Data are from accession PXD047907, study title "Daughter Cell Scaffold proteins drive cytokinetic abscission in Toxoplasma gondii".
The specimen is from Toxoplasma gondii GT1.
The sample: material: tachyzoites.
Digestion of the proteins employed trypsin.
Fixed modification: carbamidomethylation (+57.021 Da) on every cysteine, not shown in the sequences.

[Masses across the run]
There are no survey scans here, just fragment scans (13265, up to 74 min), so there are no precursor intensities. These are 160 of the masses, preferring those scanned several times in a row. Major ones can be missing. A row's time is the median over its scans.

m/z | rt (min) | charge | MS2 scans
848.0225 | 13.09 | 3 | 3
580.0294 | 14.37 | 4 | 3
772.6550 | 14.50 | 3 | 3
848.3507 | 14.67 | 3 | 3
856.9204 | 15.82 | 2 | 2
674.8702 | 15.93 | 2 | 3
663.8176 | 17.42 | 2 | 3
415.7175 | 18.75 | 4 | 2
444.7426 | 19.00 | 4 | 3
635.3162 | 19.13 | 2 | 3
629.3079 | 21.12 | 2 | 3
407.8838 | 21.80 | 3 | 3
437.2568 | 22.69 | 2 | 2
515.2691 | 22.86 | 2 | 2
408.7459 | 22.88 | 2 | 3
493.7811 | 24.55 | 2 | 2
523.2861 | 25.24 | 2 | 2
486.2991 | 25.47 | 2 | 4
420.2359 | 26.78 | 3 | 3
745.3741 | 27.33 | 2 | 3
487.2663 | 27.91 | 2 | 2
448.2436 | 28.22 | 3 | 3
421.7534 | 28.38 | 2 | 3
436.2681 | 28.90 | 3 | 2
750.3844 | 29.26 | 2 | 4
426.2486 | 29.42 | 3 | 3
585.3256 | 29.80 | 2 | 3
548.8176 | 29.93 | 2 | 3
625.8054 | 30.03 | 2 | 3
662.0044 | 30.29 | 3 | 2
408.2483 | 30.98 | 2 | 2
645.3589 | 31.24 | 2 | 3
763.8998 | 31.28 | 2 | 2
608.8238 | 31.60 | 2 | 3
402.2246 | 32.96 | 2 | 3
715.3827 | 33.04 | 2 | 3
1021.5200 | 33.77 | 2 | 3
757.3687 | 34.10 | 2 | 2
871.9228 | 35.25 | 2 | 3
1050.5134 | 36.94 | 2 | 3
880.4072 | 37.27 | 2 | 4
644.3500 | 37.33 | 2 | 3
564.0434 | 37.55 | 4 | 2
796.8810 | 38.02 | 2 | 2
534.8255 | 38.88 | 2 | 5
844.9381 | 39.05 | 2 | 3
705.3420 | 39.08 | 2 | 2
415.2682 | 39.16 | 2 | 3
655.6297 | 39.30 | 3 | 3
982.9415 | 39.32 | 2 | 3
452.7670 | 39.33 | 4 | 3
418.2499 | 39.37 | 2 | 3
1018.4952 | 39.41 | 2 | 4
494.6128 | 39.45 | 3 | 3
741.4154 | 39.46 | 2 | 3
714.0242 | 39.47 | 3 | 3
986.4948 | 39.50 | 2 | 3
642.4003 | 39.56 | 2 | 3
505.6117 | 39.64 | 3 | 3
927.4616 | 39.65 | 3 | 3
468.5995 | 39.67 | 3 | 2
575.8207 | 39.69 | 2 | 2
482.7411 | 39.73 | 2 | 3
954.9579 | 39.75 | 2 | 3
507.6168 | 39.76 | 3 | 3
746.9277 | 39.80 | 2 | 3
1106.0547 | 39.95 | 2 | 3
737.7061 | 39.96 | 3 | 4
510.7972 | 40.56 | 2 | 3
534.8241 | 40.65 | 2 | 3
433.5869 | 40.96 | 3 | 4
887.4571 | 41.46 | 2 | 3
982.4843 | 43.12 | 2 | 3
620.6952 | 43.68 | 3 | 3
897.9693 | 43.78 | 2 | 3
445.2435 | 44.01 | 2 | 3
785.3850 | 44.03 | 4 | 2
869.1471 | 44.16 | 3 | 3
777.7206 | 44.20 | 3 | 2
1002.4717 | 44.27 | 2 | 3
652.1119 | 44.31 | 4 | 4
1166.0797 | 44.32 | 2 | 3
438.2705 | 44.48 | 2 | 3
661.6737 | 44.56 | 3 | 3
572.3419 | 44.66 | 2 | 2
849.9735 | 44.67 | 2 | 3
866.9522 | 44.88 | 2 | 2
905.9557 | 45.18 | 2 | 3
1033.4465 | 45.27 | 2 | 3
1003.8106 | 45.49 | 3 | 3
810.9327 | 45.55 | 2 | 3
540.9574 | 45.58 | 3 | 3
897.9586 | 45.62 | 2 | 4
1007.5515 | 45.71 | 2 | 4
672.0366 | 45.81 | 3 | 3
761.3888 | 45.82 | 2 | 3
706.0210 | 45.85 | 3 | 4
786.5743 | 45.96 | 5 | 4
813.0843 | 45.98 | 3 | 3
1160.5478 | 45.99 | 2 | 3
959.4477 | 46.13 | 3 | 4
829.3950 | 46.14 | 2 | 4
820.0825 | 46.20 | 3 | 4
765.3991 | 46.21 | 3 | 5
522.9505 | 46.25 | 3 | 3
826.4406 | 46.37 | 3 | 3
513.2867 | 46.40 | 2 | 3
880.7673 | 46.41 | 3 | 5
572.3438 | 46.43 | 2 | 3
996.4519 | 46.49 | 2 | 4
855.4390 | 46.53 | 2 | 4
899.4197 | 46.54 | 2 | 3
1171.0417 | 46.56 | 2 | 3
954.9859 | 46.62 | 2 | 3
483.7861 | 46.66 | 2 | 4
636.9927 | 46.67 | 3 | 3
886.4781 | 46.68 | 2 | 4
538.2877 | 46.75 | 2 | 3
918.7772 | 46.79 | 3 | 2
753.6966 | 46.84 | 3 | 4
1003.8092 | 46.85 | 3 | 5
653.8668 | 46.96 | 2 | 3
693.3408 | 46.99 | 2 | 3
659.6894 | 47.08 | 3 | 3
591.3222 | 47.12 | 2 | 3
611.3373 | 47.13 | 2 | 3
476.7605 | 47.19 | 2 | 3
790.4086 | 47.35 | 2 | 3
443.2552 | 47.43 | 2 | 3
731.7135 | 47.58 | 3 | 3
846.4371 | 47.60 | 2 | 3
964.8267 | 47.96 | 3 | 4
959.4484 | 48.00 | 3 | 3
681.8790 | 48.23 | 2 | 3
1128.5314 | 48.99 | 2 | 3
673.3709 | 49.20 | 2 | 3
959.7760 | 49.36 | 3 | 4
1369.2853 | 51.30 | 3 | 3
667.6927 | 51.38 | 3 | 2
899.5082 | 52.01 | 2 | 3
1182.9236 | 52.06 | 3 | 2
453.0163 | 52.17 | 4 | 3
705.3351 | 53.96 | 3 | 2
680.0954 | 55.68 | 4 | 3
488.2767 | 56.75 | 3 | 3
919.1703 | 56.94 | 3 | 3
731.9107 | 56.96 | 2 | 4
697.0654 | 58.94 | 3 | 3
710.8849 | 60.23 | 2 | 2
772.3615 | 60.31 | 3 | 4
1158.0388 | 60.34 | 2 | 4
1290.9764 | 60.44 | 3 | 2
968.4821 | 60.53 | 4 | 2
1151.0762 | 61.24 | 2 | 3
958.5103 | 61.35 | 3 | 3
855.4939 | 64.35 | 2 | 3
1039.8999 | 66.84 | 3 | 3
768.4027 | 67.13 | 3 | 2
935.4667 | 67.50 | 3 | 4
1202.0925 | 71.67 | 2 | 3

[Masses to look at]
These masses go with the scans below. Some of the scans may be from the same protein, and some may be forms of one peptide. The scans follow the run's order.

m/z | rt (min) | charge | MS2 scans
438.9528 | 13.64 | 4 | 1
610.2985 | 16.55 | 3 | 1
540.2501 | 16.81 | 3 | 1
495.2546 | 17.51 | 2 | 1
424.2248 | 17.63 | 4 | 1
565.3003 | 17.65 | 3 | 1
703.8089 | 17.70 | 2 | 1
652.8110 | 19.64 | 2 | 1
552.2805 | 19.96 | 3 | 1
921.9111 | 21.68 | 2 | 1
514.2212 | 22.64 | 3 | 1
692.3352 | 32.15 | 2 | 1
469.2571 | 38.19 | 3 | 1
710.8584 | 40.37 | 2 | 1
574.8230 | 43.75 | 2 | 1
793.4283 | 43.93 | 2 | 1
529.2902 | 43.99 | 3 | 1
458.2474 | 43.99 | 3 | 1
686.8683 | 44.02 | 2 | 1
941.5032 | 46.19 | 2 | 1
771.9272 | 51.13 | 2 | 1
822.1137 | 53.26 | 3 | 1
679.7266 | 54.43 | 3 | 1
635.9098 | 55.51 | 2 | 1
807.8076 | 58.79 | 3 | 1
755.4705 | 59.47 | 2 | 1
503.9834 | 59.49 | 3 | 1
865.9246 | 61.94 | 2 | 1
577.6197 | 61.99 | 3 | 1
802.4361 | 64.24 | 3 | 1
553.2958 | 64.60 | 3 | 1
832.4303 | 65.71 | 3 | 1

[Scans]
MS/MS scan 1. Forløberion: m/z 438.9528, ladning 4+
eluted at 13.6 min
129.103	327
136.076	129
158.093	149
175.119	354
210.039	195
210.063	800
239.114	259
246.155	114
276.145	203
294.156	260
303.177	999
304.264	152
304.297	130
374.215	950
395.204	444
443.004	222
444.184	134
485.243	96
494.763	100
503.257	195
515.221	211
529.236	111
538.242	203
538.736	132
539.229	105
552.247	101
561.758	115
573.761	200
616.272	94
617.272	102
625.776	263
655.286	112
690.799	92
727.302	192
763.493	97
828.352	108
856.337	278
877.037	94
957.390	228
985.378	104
Putative peptide: GVHTPDAGRDDEEAGAR
Match probability: 0.99
Protein: Rhodanese domain-containing protein (TGGT1_305910, S7UIE6)
Explained peaks: 129.103 a2; 158.093 y1-NH3; 175.119 y1; 239.114 internal-HT; 246.155 y2; 276.145 b3-H2O; 294.156 b3; 303.177 y3; 374.215 y4; 395.204 b4; 444.184 internal-GRDD; 485.243 y5-H2O; 503.257 y5; 529.236 y10-H2O++; 538.242 y10++; 552.247 b11-H2O++; 573.761 y11++; 625.776 b12++

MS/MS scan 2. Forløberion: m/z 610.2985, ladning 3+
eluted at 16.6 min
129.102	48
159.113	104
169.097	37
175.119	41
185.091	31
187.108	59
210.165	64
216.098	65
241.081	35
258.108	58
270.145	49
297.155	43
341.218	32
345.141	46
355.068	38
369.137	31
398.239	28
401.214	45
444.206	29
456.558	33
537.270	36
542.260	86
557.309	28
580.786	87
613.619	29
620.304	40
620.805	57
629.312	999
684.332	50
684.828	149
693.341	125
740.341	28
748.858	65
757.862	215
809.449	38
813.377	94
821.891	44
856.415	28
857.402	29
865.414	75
Putative peptide: VSQEQPSGSVGSERPER
Match probability: 0.99
Protein: Sec23/Sec24 trunk domain-containing protein (TGGT1_226510, S7UX19)
Explained peaks: 159.113 a2; 169.097 b2-H2O; 175.119 y1; 185.091 internal-PS; 187.108 b2; 216.098 internal-SQ; 258.108 internal-QE; 297.155 b3-H2O; 345.141 internal-SQE; 401.214 y3; 444.206 b4; 537.270 y10++; 557.309 y4; 580.786 y11++; 620.304 y12-H2O++; 620.805 y12-NH3++; 629.312 y12++; 684.332 y13-H2O++; 684.828 y13-NH3++; 693.341 y13++; 748.858 y14-H2O++; 757.862 y14++; 813.377 b8; 821.891 y15++; 865.414 y16++

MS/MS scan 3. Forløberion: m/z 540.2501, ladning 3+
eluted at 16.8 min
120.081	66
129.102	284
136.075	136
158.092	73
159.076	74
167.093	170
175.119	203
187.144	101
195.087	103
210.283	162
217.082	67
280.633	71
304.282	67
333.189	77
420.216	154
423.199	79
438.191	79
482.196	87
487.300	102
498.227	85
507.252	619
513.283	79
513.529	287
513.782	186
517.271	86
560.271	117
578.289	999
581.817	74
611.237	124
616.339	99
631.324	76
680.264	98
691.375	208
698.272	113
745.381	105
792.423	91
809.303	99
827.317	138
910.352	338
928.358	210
Putative peptide: GHSAEESETIASSTGR
Match probability: 0.99
Protein: Rhodanese domain-containing protein (TGGT1_305910, S7UIE6)
Explained peaks: 158.092 y1-NH3; 159.076 internal-SA; 167.093 a2; 175.119 y1; 195.087 b2; 217.082 internal-ES; 333.189 y3; 420.216 y4; 482.196 b5; 507.252 y5; 560.271 y6-H2O; 578.289 y6; 611.237 b6; 680.264 b7-H2O; 691.375 y7; 698.272 b7; 792.423 y8; 809.303 b8-H2O; 827.317 b8; 910.352 b9-H2O; 928.358 b9

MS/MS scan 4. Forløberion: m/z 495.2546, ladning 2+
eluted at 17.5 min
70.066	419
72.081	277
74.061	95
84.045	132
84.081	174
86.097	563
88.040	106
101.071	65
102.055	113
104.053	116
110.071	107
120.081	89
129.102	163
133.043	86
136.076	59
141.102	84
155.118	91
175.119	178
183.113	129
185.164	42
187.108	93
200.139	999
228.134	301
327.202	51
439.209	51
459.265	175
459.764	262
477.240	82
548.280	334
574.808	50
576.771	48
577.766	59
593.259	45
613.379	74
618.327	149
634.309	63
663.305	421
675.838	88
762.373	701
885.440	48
Putative peptide: NIVDASSQR
Match probability: 0.99
Protein: 40S ribosomal protein S26 (TGGT1_243570, A0A125YVY8)
Explained peaks: 72.081 imm. V; 84.045 imm. Q-NH3; 86.097 imm. L/I; 88.040 imm. D; 101.071 imm. Q; 175.119 y1; 200.139 a2; 228.134 b2; 327.202 b3; 477.240 y4; 548.280 y5; 663.305 y6; 762.373 y7

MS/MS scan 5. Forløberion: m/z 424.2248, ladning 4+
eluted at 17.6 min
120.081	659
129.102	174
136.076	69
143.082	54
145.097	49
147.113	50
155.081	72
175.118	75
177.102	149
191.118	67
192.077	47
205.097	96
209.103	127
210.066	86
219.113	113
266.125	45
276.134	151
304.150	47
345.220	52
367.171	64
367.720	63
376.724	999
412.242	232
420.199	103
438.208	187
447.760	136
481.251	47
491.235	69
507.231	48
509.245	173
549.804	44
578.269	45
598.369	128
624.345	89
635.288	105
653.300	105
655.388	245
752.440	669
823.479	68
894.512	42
Putative peptide: AHGTAASGFAAPGPRPTK
Match probability: 0.99
Protein: Uncharacterized protein (TGGT1_263320, S7WDJ3)
Explained peaks: 120.081 imm. F; 129.102 y1-H2O; 143.082 internal-AA; 147.113 y1; 155.081 internal-PG; 177.102 internal-GF-CO; 191.118 internal-FA-CO; 205.097 internal-GF; 209.103 b2; 219.113 internal-FA; 266.125 b3; 276.134 internal-GFA; 367.171 b4; 367.720 y7-H2O++; 376.724 y7++; 412.242 y8++; 420.199 b5-H2O; 438.208 b5; 447.760 y9++; 481.251 a6; 491.235 b6-H2O; 509.245 b6; 549.804 y11++; 578.269 b7-H2O; 598.369 y5; 635.288 b8-H2O; 653.300 b8; 655.388 y6; 752.440 y7; 823.479 y8; 894.512 y9

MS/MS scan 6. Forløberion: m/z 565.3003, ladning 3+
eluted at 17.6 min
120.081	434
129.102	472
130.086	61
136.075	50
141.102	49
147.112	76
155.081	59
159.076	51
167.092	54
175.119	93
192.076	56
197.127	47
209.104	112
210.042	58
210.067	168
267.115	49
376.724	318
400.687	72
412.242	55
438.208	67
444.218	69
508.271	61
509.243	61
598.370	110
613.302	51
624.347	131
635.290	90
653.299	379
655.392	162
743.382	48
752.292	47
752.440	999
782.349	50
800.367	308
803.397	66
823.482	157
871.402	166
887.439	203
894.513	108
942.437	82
Same neutral mass as scan 5, in a different charge state and at about the same time. Shared peaks include that scan's y1, y5, y6, y7, y7++, y8, y8++ and y9.
Putative peptide: AHGTAASGFAAPGPRPTK
Match probability: 0.99
Protein: Uncharacterized protein (TGGT1_263320, S7WDJ3)
Explained peaks: 120.081 imm. F; 129.102 y1-H2O; 130.086 y1-NH3; 147.112 y1; 155.081 internal-PG; 159.076 internal-GT; 209.104 b2; 376.724 y7++; 400.687 b9++; 412.242 y8++; 438.208 b5; 509.243 b6; 598.370 y5; 635.290 b8-H2O; 653.299 b8; 655.392 y6; 752.440 y7; 782.349 b9-H2O; 800.367 b9; 823.482 y8; 871.402 b10; 894.513 y9; 942.437 b11

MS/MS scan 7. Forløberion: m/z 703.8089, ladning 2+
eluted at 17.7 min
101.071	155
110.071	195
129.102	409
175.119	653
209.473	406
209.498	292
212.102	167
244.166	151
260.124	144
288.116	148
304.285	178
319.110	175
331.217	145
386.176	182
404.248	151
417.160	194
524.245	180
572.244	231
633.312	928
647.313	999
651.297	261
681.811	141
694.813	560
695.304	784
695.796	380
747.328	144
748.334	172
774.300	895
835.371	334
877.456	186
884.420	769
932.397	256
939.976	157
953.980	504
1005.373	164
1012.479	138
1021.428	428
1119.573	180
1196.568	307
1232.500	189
Putative peptide: no confident match

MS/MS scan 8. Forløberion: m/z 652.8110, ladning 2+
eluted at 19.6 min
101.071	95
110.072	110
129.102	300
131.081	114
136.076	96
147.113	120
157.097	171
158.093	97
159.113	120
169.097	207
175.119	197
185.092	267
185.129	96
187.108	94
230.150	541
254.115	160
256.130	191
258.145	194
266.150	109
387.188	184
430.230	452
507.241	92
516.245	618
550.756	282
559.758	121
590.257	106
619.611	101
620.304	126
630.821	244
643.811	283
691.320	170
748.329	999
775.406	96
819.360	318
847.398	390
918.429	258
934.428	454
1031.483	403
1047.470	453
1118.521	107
Putative peptide: VSSPSVGTCPGEK
Match probability: 0.99
Protein: HEAT repeat-containing protein (TGGT1_215040, S7VZF7)
Explained peaks: 129.102 y1-H2O; 147.113 y1; 157.097 internal-VG; 159.113 a2; 169.097 b2-H2O; 185.092 internal-SP; 187.108 b2; 256.130 b3-H2O; 258.145 y2-H2O; 430.230 y4; 507.241 y10-H2O++; 516.245 y10++; 550.756 y11-H2O++; 559.758 y11++; 590.257 y5; 643.811 precursor-H2O++; 748.329 y7; 847.398 y8; 934.428 y9; 1031.483 y10; 1118.521 y11

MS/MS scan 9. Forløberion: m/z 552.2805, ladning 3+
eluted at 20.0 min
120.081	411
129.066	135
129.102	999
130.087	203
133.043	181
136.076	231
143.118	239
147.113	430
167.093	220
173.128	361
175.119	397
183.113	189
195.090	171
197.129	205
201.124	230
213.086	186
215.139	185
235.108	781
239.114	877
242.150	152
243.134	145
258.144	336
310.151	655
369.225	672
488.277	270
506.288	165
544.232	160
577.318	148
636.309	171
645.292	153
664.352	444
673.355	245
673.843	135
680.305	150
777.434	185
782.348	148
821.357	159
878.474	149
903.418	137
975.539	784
Putative peptide: THAPDGTPTLSAHPPR
Match probability: 0.99
Protein: Nucleolar protein 10 (TGGT1_278270, A0A125YM51)
Explained peaks: 173.128 internal-LS-CO; 175.119 y1; 183.113 internal-LS-H2O; 197.129 internal-TL-H2O; 201.124 internal-LS; 213.086 internal-PD; 215.139 internal-TL; 239.114 b2; 310.151 b3; 369.225 y3; 488.277 y9++; 506.288 y4; 577.318 y5; 664.352 y6; 673.355 y13++; 680.305 b7; 777.434 y7; 878.474 y8; 975.539 y9

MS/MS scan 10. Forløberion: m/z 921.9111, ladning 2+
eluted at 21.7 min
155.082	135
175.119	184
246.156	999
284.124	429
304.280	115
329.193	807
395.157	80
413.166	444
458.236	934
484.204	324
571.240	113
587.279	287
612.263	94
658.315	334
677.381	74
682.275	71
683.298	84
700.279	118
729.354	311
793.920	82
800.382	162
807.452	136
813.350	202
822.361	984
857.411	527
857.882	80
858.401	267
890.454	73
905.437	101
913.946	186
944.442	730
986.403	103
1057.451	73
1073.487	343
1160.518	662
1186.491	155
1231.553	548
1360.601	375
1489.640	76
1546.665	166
Putative peptide: AGAPGEEASESGAAAEPDAR
Match probability: 0.99
Protein: HEAT repeat-containing protein (TGGT1_215040, S7VZF7)
Explained peaks: 155.082 internal-PG; 175.119 y1; 246.156 y2; 284.124 internal-PGE; 413.166 internal-PGEE; 458.236 y4; 484.204 internal-PGEEA; 571.240 internal-PGEEAS; 587.279 y5; 612.263 b7; 658.315 y6; 683.298 b8; 729.354 y7; 813.350 y17-H2O++; 822.361 y17++; 857.411 y9; 857.882 y18++; 944.442 y10; 986.403 b11; 1073.487 y11; 1160.518 y12; 1231.553 y13; 1360.601 y14; 1489.640 y15; 1546.665 y16

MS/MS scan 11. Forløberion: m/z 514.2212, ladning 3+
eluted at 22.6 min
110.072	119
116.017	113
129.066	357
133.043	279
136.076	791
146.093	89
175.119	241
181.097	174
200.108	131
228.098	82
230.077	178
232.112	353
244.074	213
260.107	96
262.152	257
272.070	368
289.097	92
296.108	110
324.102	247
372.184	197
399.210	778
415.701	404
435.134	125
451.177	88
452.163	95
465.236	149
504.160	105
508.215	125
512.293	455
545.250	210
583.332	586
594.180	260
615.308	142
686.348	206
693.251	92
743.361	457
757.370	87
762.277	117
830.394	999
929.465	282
Putative peptide: QCYCVSCAIHSR
Match probability: 0.99
Protein: 40S ribosomal protein S26 (TGGT1_243570, A0A125YVY8)
Explained peaks: 110.072 imm. H; 133.043 imm. C(cam); 136.076 imm. Y; 175.119 y1; 200.108 y3++; 232.112 internal-CV-CO; 260.107 internal-CV; 262.152 y2; 272.070 b2-NH3; 289.097 b2; 296.108 internal-CY-CO; 324.102 internal-CY; 372.184 y6++; 399.210 y3; 415.701 y7++; 435.134 b3-NH3; 452.163 b3; 465.236 y8++; 508.215 precursor-H2O+++; 512.293 y4; 545.250 y9++; 583.332 y5; 594.180 b4-H2O; 693.251 b5-H2O; 743.361 y6; 830.394 y7; 929.465 y8

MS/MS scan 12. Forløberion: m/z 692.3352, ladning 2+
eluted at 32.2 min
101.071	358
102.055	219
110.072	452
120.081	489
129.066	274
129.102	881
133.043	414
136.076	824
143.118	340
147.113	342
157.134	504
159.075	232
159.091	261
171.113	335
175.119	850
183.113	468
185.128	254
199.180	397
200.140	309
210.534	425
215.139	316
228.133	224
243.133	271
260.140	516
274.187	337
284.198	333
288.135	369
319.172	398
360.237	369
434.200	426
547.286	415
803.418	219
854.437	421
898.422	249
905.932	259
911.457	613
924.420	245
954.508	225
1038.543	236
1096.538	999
Putative peptide: TWGQGTSFASSVR
Match probability: 0.90
Protein: Uncharacterized protein (TGGT1_208400B, S7UJV1)
Explained peaks: 101.071 imm. Q; 120.081 imm. F; 159.091 imm. W; 175.119 y1; 260.140 a2; 274.187 y2; 288.135 b2; 854.437 y8; 911.457 y9; 1096.538 y11

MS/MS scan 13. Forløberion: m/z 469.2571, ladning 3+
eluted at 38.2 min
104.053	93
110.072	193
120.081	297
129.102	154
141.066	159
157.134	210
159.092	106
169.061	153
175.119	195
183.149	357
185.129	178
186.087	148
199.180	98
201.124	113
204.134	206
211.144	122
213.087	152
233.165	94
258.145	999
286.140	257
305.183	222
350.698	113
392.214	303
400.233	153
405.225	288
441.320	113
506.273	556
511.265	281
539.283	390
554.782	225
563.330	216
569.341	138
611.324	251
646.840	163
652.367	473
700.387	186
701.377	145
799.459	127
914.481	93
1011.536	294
Putative peptide: LALSPDFSFRPR
Match probability: 0.99
Protein: Uncharacterized protein (TGGT1_208400B, S7UJV1)
Explained peaks: 120.081 imm. F; 157.134 a2; 175.119 y1; 185.129 b2; 405.225 y6++; 511.265 y8++; 554.782 y9++; 611.324 y10++; 646.840 y11++

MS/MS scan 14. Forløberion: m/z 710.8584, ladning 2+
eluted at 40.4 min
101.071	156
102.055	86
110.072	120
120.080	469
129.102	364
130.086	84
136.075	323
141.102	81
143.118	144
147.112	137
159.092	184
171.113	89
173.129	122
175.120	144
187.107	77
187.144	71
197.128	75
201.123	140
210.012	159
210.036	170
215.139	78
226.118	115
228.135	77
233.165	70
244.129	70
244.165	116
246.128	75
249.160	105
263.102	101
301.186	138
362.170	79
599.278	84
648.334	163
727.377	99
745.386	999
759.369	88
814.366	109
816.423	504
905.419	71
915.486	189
Putative peptide: GSVDFVAPPGFEAK
Match probability: 0.90
Protein: Sec23/Sec24 trunk domain-containing protein (TGGT1_226510, S7UX19)
Explained peaks: 102.055 imm. E; 120.080 imm. F; 129.102 y1-H2O; 130.086 y1-NH3; 143.118 internal-VA-CO; 147.112 y1; 171.113 internal-VA; 187.107 internal-SV; 201.123 y2-NH3; 226.118 b3-H2O; 244.129 b3; 263.102 internal-DF; 362.170 internal-VDF; 599.278 internal-PPGFEA; 648.334 y6; 727.377 y7-H2O; 745.386 y7; 816.423 y8; 915.486 y9

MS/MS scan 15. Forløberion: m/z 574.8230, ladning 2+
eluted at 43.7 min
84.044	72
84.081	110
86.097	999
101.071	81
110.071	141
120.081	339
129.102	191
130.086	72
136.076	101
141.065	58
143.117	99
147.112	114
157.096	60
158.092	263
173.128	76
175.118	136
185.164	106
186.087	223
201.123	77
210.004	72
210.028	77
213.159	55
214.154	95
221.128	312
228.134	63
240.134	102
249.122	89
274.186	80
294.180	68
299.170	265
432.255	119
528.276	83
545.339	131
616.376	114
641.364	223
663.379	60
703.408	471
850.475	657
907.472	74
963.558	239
Putative peptide: NALFSALGLSR
Match probability: 0.99
Protein: Uncharacterized protein (TGGT1_208400B, S7UJV1)
Explained peaks: 86.097 imm. L/I; 120.081 imm. F; 158.092 a2; 173.128 internal-LS-CO; 175.118 y1; 186.087 b2; 201.123 internal-LS; 299.170 b3; 432.255 y4; 545.339 y5; 616.376 y6; 703.408 y7; 850.475 y8; 963.558 y9

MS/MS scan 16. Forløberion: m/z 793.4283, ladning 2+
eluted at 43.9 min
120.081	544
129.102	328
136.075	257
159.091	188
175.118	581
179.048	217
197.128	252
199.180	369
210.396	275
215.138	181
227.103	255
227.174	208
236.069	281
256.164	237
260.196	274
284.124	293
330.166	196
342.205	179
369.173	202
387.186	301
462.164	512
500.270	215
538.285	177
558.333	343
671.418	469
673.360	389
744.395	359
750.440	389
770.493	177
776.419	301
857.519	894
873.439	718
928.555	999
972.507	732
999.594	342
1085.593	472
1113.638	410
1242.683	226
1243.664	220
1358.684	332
Putative peptide: LTEENAASVLAQLAR
Match probability: 0.99
Protein: HEAT repeat-containing protein (TGGT1_215040, S7VZF7)
Explained peaks: 175.118 y1; 197.128 b2-H2O; 215.138 b2; 558.333 y5; 671.418 y6; 770.493 y7; 857.519 y8; 928.555 y9; 999.594 y10; 1113.638 y11; 1242.683 y12

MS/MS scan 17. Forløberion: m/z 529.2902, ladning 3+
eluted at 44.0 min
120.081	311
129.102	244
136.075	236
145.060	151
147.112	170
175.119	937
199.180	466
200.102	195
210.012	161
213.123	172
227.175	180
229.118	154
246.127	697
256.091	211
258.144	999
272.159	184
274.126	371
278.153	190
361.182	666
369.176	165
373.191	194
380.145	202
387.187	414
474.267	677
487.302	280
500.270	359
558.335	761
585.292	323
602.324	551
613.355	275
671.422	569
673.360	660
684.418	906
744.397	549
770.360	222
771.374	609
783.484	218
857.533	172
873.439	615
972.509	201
Putative peptide: none found

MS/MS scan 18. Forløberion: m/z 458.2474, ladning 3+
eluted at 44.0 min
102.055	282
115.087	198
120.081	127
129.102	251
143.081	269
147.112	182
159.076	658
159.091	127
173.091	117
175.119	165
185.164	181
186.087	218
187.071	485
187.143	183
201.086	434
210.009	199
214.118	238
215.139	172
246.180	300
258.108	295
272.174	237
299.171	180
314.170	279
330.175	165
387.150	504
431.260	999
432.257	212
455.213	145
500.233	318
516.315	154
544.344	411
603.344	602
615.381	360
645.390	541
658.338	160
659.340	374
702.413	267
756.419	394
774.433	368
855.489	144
Putative peptide: DAAELVETLGQVK
Match probability: 0.99
Protein: Putative subunit of proteaseome activator complex (TGGT1_251760, S7WG14)
Explained peaks: 102.055 imm. E; 115.087 internal-AA-CO; 129.102 y1-H2O; 143.081 internal-AA; 147.112 y1; 159.076 a2; 173.091 internal-AE-CO; 186.087 internal-GQ; 187.071 b2; 187.143 internal-TL-CO; 201.086 internal-AE; 215.139 internal-TL; 246.180 y2; 258.108 b3; 299.171 internal-LGQ; 314.170 internal-AEL; 387.150 b4; 431.260 y4; 500.233 b5; 544.344 y5; 645.390 y6; 756.419 y7-H2O; 774.433 y7; 855.489 y8-H2O

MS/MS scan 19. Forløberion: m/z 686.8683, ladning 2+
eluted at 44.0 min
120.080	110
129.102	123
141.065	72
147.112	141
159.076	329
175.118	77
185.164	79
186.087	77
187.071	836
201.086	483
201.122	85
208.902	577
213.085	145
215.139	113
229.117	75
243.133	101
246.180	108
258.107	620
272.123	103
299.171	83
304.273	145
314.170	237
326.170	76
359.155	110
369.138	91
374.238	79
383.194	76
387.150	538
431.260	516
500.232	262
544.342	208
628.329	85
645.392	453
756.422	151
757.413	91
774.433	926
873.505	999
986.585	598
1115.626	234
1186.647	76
The same neutral mass as scan 18, in a different charge state and at about the same time. The peaks in common include that scan's b4, b5, y1, y2, y4, y5, y6 and y7.
Putative peptide: DAAELVETLGQVK
Match probability: 0.99
Protein: Putative subunit of proteaseome activator complex (TGGT1_251760, S7WG14)
Explained peaks: 129.102 y1-H2O; 147.112 y1; 159.076 a2; 186.087 internal-GQ; 187.071 b2; 201.086 internal-AE; 201.122 internal-VE-CO; 215.139 internal-TL; 229.117 internal-VE; 243.133 internal-EL; 246.180 y2; 258.107 b3; 272.123 internal-AAE; 299.171 internal-LGQ; 314.170 internal-AEL; 359.155 a4; 369.138 b4-H2O; 374.238 y3; 387.150 b4; 431.260 y4; 500.232 b5; 544.342 y5; 645.392 y6; 756.422 y7-H2O; 757.413 y7-NH3; 774.433 y7; 873.505 y8; 986.585 y9; 1115.626 y10

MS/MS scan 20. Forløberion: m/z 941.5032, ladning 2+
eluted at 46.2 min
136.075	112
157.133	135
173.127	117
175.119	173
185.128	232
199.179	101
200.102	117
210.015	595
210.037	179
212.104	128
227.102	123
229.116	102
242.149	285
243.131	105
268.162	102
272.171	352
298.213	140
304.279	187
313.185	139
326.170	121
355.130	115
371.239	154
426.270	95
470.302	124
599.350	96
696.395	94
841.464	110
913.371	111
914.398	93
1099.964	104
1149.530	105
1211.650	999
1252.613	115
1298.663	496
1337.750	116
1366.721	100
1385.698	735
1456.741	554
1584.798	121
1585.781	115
Putative peptide: ALLQASSPLCLEEVVPR
Match probability: 0.99
Protein: HEAT repeat-containing protein (TGGT1_215040, S7VZF7)
Explained peaks: 157.133 a2; 175.119 y1; 185.128 b2; 200.102 internal-QA; 229.116 internal-EV; 242.149 internal-LQ; 243.131 internal-LE; 272.171 y2; 298.213 b3; 313.185 internal-LQA; 371.239 y3; 426.270 b4; 470.302 y4; 599.350 y5; 1211.650 y10; 1298.663 y11; 1385.698 y12; 1456.741 y13; 1584.798 y14

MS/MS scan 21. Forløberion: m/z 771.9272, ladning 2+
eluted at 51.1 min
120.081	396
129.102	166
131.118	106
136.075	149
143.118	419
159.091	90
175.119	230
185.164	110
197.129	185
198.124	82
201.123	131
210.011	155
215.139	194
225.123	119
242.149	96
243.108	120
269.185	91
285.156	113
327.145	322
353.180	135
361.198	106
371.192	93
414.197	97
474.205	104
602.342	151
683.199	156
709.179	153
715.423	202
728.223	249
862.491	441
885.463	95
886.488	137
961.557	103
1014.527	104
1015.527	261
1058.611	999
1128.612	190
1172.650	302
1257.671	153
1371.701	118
Putative peptide: ELQNPVFLQIWR
Match probability: 0.99
Protein: HEAT repeat-containing protein (TGGT1_215040, S7VZF7)
Explained peaks: 120.081 imm. F; 159.091 imm. W; 175.119 y1; 197.129 internal-PV; 215.139 a2; 225.123 b2-H2O; 242.149 internal-LQ; 243.108 internal-QN; 353.180 b3-H2O; 361.198 y2; 371.192 b3; 602.342 y4; 715.423 y5; 862.491 y6; 961.557 y7; 1058.611 y8; 1172.650 y9

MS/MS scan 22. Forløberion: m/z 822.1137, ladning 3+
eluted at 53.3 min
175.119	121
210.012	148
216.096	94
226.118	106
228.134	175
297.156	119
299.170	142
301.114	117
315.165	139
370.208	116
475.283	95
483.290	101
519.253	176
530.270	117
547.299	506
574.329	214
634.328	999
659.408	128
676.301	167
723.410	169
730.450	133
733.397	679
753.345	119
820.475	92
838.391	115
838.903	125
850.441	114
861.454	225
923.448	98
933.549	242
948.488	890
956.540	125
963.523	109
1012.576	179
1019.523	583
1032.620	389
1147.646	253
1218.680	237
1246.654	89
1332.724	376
Putative peptide: AGVAALLSHLVDANLASQVSPQFR
Match probability: 0.99
Protein: HEAT repeat-containing protein (TGGT1_215040, S7VZF7)
Explained peaks: 175.119 y1; 216.096 internal-SQ; 226.118 internal-PQ; 228.134 b3; 297.156 internal-SQV-H2O; 299.170 b4; 301.114 internal-DAN; 315.165 internal-SQV; 370.208 b5; 483.290 b6; 530.270 y4-NH3; 547.299 y4; 574.329 b12++; 634.328 y5; 723.410 b15++; 733.397 y6; 820.475 b9; 861.454 y7; 933.549 b10; 948.488 y8; 1019.523 y9; 1032.620 b11; 1147.646 b12; 1218.680 b13; 1246.654 y11; 1332.724 b14

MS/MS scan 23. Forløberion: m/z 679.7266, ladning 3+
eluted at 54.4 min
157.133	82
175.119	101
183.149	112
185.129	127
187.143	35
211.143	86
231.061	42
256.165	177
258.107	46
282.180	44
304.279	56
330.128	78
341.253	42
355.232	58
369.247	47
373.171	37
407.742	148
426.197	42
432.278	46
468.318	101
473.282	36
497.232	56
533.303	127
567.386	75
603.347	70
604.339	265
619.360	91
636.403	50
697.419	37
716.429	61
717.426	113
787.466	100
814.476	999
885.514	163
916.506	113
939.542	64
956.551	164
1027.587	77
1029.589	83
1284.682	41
Putative peptide: LAALVVSVADAAAAPLASAVTR
Match probability: 0.99
Protein: HEAT repeat-containing protein (TGGT1_215040, S7VZF7)
Explained peaks: 157.133 a2; 175.119 y1; 183.149 internal-PL-CO; 185.129 b2; 211.143 internal-PL; 256.165 b3; 258.107 internal-ADA; 282.180 internal-APL; 341.253 a4; 355.232 internal-AALV; 369.247 b4; 373.171 internal-SVAD; 407.742 y8++; 468.318 b5; 533.303 y5; 567.386 b6; 604.339 y6; 636.403 b7-H2O; 717.426 y7; 814.476 y8; 885.514 y9; 939.542 b10; 956.551 y10; 1027.587 y11; 1284.682 y14
Probably co-isolated: DDVLEALTVLDR, 2+, precursor 679.86. Ions: 231.061 b2; 330.128 b3; 603.347 y5; 716.429 y6; 787.466 y7; 916.506 y8; 1029.589 y9

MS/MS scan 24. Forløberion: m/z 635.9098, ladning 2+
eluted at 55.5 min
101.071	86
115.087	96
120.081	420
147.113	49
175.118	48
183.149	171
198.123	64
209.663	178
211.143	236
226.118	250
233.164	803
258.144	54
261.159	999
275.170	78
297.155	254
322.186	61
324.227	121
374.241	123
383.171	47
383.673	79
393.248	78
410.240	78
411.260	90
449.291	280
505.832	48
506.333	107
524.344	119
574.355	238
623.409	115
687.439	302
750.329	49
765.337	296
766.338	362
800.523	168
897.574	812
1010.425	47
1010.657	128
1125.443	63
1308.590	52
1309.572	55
Putative peptide: FLLPLISLVQK
Match probability: 0.99
Protein: HEAT repeat-containing protein (TGGT1_215040, S7VZF7)
Explained peaks: 101.071 imm. Q; 120.081 imm. F; 147.113 y1; 183.149 internal-LP-CO; 211.143 internal-LP; 233.164 a2; 258.144 y2-NH3; 261.159 b2; 275.170 y2; 324.227 internal-LLP; 374.241 b3; 411.260 internal-PLIS; 449.291 y8++; 505.832 y9++; 524.344 internal-PLISL; 574.355 y5; 623.409 internal-PLISLV; 687.439 y6; 800.523 y7; 897.574 b8; 1010.657 y9

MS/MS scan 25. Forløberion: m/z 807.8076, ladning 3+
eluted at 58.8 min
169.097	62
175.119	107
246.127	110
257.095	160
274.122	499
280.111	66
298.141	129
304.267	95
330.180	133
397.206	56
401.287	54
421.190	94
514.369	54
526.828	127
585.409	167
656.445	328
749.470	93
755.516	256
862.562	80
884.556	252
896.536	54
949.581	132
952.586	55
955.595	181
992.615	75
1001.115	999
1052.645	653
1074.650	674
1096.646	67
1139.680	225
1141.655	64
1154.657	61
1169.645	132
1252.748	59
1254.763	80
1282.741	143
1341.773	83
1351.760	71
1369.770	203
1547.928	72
Putative peptide: LCFPTVRPVVLSPAEVAALLLR
Match probability: 0.99
Protein: Rhodanese domain-containing protein (TGGT1_305910, S7UIE6)
Explained peaks: 169.097 internal-PA; 175.119 y1; 246.127 a2; 274.122 b2; 298.141 internal-PAE; 397.206 internal-PAEV; 401.287 y3; 421.190 b3; 514.369 y4; 526.828 y10++; 585.409 y5; 656.445 y6; 755.516 y7; 884.556 y8; 952.586 y18++; 955.595 y9; 1001.115 y19++; 1052.645 y10; 1074.650 y20++; 1139.680 y11; 1141.655 a10; 1154.657 y21++; 1169.645 b10; 1252.748 y12; 1282.741 b11; 1341.773 a12; 1351.760 b12-H2O; 1369.770 b12

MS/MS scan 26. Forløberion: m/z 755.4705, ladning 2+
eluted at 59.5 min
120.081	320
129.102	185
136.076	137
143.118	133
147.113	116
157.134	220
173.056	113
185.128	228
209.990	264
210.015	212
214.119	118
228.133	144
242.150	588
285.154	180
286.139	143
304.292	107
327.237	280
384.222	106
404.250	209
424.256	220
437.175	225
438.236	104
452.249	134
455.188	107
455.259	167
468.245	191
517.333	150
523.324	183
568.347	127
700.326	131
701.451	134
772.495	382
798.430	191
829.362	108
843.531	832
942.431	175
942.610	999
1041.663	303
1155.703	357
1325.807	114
Putative peptide: LAGLNVVAAALLSGLK
Match probability: 0.99
Protein: HEAT repeat-containing protein (TGGT1_215040, S7VZF7)
Explained peaks: 129.102 y1-H2O; 147.113 y1; 157.134 a2; 185.128 b2; 214.119 internal-NV; 228.133 internal-LN; 242.150 b3; 285.154 internal-GLN; 384.222 internal-GLNV; 404.250 y4; 452.249 b5-NH3; 517.333 y5; 568.347 b6; 701.451 y7; 772.495 y8; 843.531 y9; 942.610 y10; 1041.663 y11; 1155.703 y12; 1325.807 y14

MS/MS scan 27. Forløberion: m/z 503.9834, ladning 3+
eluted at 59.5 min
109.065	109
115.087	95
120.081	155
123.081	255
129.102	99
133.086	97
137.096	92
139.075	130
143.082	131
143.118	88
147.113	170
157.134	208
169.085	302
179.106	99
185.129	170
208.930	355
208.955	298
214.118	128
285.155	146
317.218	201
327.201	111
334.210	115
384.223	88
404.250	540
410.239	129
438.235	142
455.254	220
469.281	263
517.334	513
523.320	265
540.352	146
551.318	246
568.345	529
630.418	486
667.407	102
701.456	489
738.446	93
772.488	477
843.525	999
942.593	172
The same neutral mass as scan 26, at another charge and at about the same time. Shared peaks include that scan's b6, y1, y4, y5, y7, y8, y9 and y10.
Putative peptide: LAGLNVVAAALLSGLK
Match probability: 0.99
Protein: HEAT repeat-containing protein (TGGT1_215040, S7VZF7)
Explained peaks: 115.087 internal-AA-CO; 129.102 y1-H2O; 143.082 internal-AA; 147.113 y1; 157.134 a2; 185.129 b2; 214.118 internal-NV; 285.155 internal-GLN; 317.218 y3; 327.201 internal-LNV; 384.223 internal-GLNV; 404.250 y4; 469.281 b5; 517.334 y5; 540.352 a6; 551.318 b6-NH3; 568.345 b6; 630.418 y6; 667.407 b7; 701.456 y7; 738.446 b8; 772.488 y8; 843.525 y9; 942.593 y10

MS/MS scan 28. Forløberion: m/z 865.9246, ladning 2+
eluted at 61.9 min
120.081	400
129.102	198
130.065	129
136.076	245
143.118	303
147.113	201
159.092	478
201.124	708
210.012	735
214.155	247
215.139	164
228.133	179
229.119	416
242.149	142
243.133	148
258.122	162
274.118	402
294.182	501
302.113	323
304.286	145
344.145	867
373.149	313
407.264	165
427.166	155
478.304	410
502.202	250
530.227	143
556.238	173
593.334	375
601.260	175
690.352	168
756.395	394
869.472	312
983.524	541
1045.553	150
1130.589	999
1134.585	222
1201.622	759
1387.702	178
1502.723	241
Putative peptide: VEDWAFNLYDAIFK
Match probability: 0.99
Protein: Putative subunit of proteaseome activator complex (TGGT1_251760, S7WG14)
Explained peaks: 120.081 imm. F; 129.102 y1-H2O; 136.076 imm. Y; 147.113 y1; 159.092 imm. W; 201.124 a2; 228.133 internal-NL; 229.119 b2; 258.122 internal-WA; 274.118 internal-DW-CO; 294.182 y2; 302.113 internal-DW; 344.145 b3; 373.149 internal-DWA; 407.264 y3; 478.304 y4; 530.227 b4; 593.334 y5; 601.260 b5; 756.395 y6; 869.472 y7; 983.524 y8; 1130.589 y9; 1201.622 y10; 1387.702 y11; 1502.723 y12

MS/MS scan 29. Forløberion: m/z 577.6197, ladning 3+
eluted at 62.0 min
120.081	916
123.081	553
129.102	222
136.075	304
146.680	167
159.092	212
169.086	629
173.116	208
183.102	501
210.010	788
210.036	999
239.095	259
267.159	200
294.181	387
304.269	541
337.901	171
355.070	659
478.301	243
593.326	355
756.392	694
The same neutral mass as scan 28, in a different charge state and at about the same time. Shared peaks include scan 28's y2, y4, y5 and y6.
Putative peptide: VEDWAFNLYDAIFK
Match probability: 0.90
Protein: Putative subunit of proteaseome activator complex (TGGT1_251760, S7WG14)
Explained peaks: 120.081 imm. F; 129.102 y1-H2O; 136.075 imm. Y; 159.092 imm. W; 294.181 y2; 478.301 y4; 593.326 y5; 756.392 y6

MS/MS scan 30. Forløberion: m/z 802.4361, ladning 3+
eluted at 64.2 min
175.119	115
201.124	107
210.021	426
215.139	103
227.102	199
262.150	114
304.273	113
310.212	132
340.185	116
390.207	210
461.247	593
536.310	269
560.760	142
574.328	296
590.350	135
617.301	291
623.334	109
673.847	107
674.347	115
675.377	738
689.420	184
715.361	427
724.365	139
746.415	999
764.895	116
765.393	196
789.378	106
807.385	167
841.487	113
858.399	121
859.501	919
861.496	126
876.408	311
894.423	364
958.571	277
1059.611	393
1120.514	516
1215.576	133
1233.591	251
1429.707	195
Putative peptide: TPSSFSSLSPELLTVLATLAQSR
Match probability: 0.95
Protein: HEAT repeat-containing protein (TGGT1_215040, S7VZF7)
Explained peaks: 175.119 y1; 201.124 internal-SL; 215.139 internal-LT; 227.102 internal-PE; 262.150 y2; 340.185 internal-PEL; 390.207 y3; 461.247 y4; 574.328 y5; 675.377 y6; 746.415 y7; 789.378 b8-H2O; 807.385 b8; 841.487 y8-H2O; 859.501 y8; 876.408 b9-H2O; 894.423 b9; 958.571 y9; 1059.611 y10; 1120.514 b11; 1215.576 b12-H2O; 1233.591 b12; 1429.707 b14-H2O

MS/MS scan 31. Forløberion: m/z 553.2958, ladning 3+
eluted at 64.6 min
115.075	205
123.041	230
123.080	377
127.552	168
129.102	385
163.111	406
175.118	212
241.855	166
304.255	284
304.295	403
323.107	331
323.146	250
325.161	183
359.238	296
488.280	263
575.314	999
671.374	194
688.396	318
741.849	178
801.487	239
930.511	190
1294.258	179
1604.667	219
Putative peptide: GVEEEALELLSEALR
Match probability: 0.99
Protein: HEAT repeat-containing protein (TGGT1_215040, S7VZF7)
Explained peaks: 129.102 a2; 175.118 y1; 359.238 y3; 488.280 y4; 575.314 y5; 671.374 y6-NH3; 688.396 y6; 801.487 y7; 930.511 y8

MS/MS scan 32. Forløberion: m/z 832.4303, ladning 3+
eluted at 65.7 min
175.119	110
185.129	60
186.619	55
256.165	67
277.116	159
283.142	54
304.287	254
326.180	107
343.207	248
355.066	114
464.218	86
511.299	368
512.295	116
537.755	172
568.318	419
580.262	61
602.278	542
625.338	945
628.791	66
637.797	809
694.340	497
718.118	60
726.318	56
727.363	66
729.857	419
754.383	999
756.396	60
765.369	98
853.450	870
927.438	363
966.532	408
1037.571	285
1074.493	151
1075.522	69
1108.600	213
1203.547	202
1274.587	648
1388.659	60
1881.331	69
Putative peptide: LPDTTAQEAFEALAALVEGGPAPAR
Match probability: 0.90
Runners-up: PLDTTAQEAFEALAALVEGGPAPAR, probability 0.05
Protein: HEAT repeat-containing protein (TGGT1_215040, S7VZF7)
Explained peaks for the first candidate: 175.119 y1; 185.129 internal-AL; 256.165 internal-ALA; 277.116 internal-FE; 283.142 internal-GGPA; 326.180 y3-NH3; 343.207 y3; 511.299 y5; 568.318 y6; 625.338 y7; 727.363 b7; 754.383 y8; 853.450 y9; 927.438 b9; 966.532 y10; 1037.571 y11; 1108.600 y12; 1203.547 b11; 1274.587 b12

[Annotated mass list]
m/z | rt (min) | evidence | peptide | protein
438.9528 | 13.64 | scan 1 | GVHTPDAGRDDEEAGAR | Rhodanese domain-containing protein (S7UIE6)
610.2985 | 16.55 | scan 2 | VSQEQPSGSVGSERPER | Sec23/Sec24 trunk domain-containing protein (S7UX19)
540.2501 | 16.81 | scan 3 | GHSAEESETIASSTGR | Rhodanese domain-containing protein (S7UIE6)
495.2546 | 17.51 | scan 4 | NIVDASSQR | 40S ribosomal protein S26 (A0A125YVY8)
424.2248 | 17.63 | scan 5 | AHGTAASGFAAPGPRPTK | Uncharacterized protein (S7WDJ3)
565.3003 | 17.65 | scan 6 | AHGTAASGFAAPGPRPTK | Uncharacterized protein (S7WDJ3)
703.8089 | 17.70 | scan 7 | unlabelled | -
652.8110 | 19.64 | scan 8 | VSSPSVGTCPGEK | HEAT repeat-containing protein (S7VZF7)
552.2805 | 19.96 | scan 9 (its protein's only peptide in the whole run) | THAPDGTPTLSAHPPR | Nucleolar protein 10 (A0A125YM51) (rests on one peptide)
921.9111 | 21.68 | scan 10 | AGAPGEEASESGAAAEPDAR | HEAT repeat-containing protein (S7VZF7)
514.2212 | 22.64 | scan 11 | QCYCVSCAIHSR | 40S ribosomal protein S26 (A0A125YVY8)
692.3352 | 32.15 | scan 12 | TWGQGTSFASSVR | Uncharacterized protein (S7UJV1)
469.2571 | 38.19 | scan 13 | LALSPDFSFRPR | Uncharacterized protein (S7UJV1)
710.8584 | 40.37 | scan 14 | GSVDFVAPPGFEAK | Sec23/Sec24 trunk domain-containing protein (S7UX19)
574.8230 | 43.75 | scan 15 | NALFSALGLSR | Uncharacterized protein (S7UJV1)
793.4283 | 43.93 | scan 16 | LTEENAASVLAQLAR | HEAT repeat-containing protein (S7VZF7)
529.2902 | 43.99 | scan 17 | unlabelled | -
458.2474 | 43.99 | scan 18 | DAAELVETLGQVK | Putative subunit of proteaseome activator complex (S7WG14)
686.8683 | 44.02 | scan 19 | DAAELVETLGQVK | Putative subunit of proteaseome activator complex (S7WG14)
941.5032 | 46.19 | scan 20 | ALLQASSPLCLEEVVPR | HEAT repeat-containing protein (S7VZF7)
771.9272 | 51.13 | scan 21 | ELQNPVFLQIWR | HEAT repeat-containing protein (S7VZF7)
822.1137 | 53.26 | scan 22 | AGVAALLSHLVDANLASQVSPQFR | HEAT repeat-containing protein (S7VZF7)
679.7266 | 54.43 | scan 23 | LAALVVSVADAAAAPLASAVTR | HEAT repeat-containing protein (S7VZF7)
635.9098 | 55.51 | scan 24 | FLLPLISLVQK | HEAT repeat-containing protein (S7VZF7)
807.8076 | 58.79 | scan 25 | LCFPTVRPVVLSPAEVAALLLR | Rhodanese domain-containing protein (S7UIE6)
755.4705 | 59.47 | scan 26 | LAGLNVVAAALLSGLK | HEAT repeat-containing protein (S7VZF7)
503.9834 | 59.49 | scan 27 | LAGLNVVAAALLSGLK | HEAT repeat-containing protein (S7VZF7)
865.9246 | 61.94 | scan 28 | VEDWAFNLYDAIFK | Putative subunit of proteaseome activator complex (S7WG14)
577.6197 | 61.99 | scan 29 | VEDWAFNLYDAIFK | Putative subunit of proteaseome activator complex (S7WG14)
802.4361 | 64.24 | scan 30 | TPSSFSSLSPELLTVLATLAQSR | HEAT repeat-containing protein (S7VZF7)
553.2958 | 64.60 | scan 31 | GVEEEALELLSEALR | HEAT repeat-containing protein (S7VZF7)
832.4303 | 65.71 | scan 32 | LPDTTAQEAFEALAALVEGGPAPAR | HEAT repeat-containing protein (S7VZF7)

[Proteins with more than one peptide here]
- Scans 1, 3 and 25: 3 peptides of Rhodanese domain-containing protein (TGGT1_305910, S7UIE6). These scans cover residues 4-25, 50-65 and 401-417 of its 636 residues.
- Scans 2 and 14: 2 peptides of Sec23/Sec24 trunk domain-containing protein (TGGT1_226510, S7UX19). These scans cover residues 321-337 and 763-776 of its 1540 residues.
- Scans 4 and 11: 2 peptides of 40S ribosomal protein S26 (TGGT1_243570, A0A125YVY8). These scans cover residues 43-51 and 71-82 of its 112 residues.
- Scans 8, 10, 16, 20, 21, 22, 23, 24, 26, 27, 30, 31 and 32: 12 peptides of HEAT repeat-containing protein (TGGT1_215040, S7VZF7). These scans cover residues 81-95, 148-162, 553-568, 584-596, 646-669, 1041-1063, 1124-1148, 1166-1176, 1194-1213, 1459-1475, 1523-1544 and 1669-1680 of its 1697 residues.
- Scans 12, 13 and 15: 3 peptides of Uncharacterized protein (TGGT1_208400B, S7UJV1). These scans cover residues 116-128, 903-914 and 1431-1441 of its 1824 residues.
- Scans 18, 19, 28 and 29: 2 peptides of Putative subunit of proteaseome activator complex (TGGT1_251760, S7WG14). These scans cover residues 138-150 and 181-194 of its 269 residues.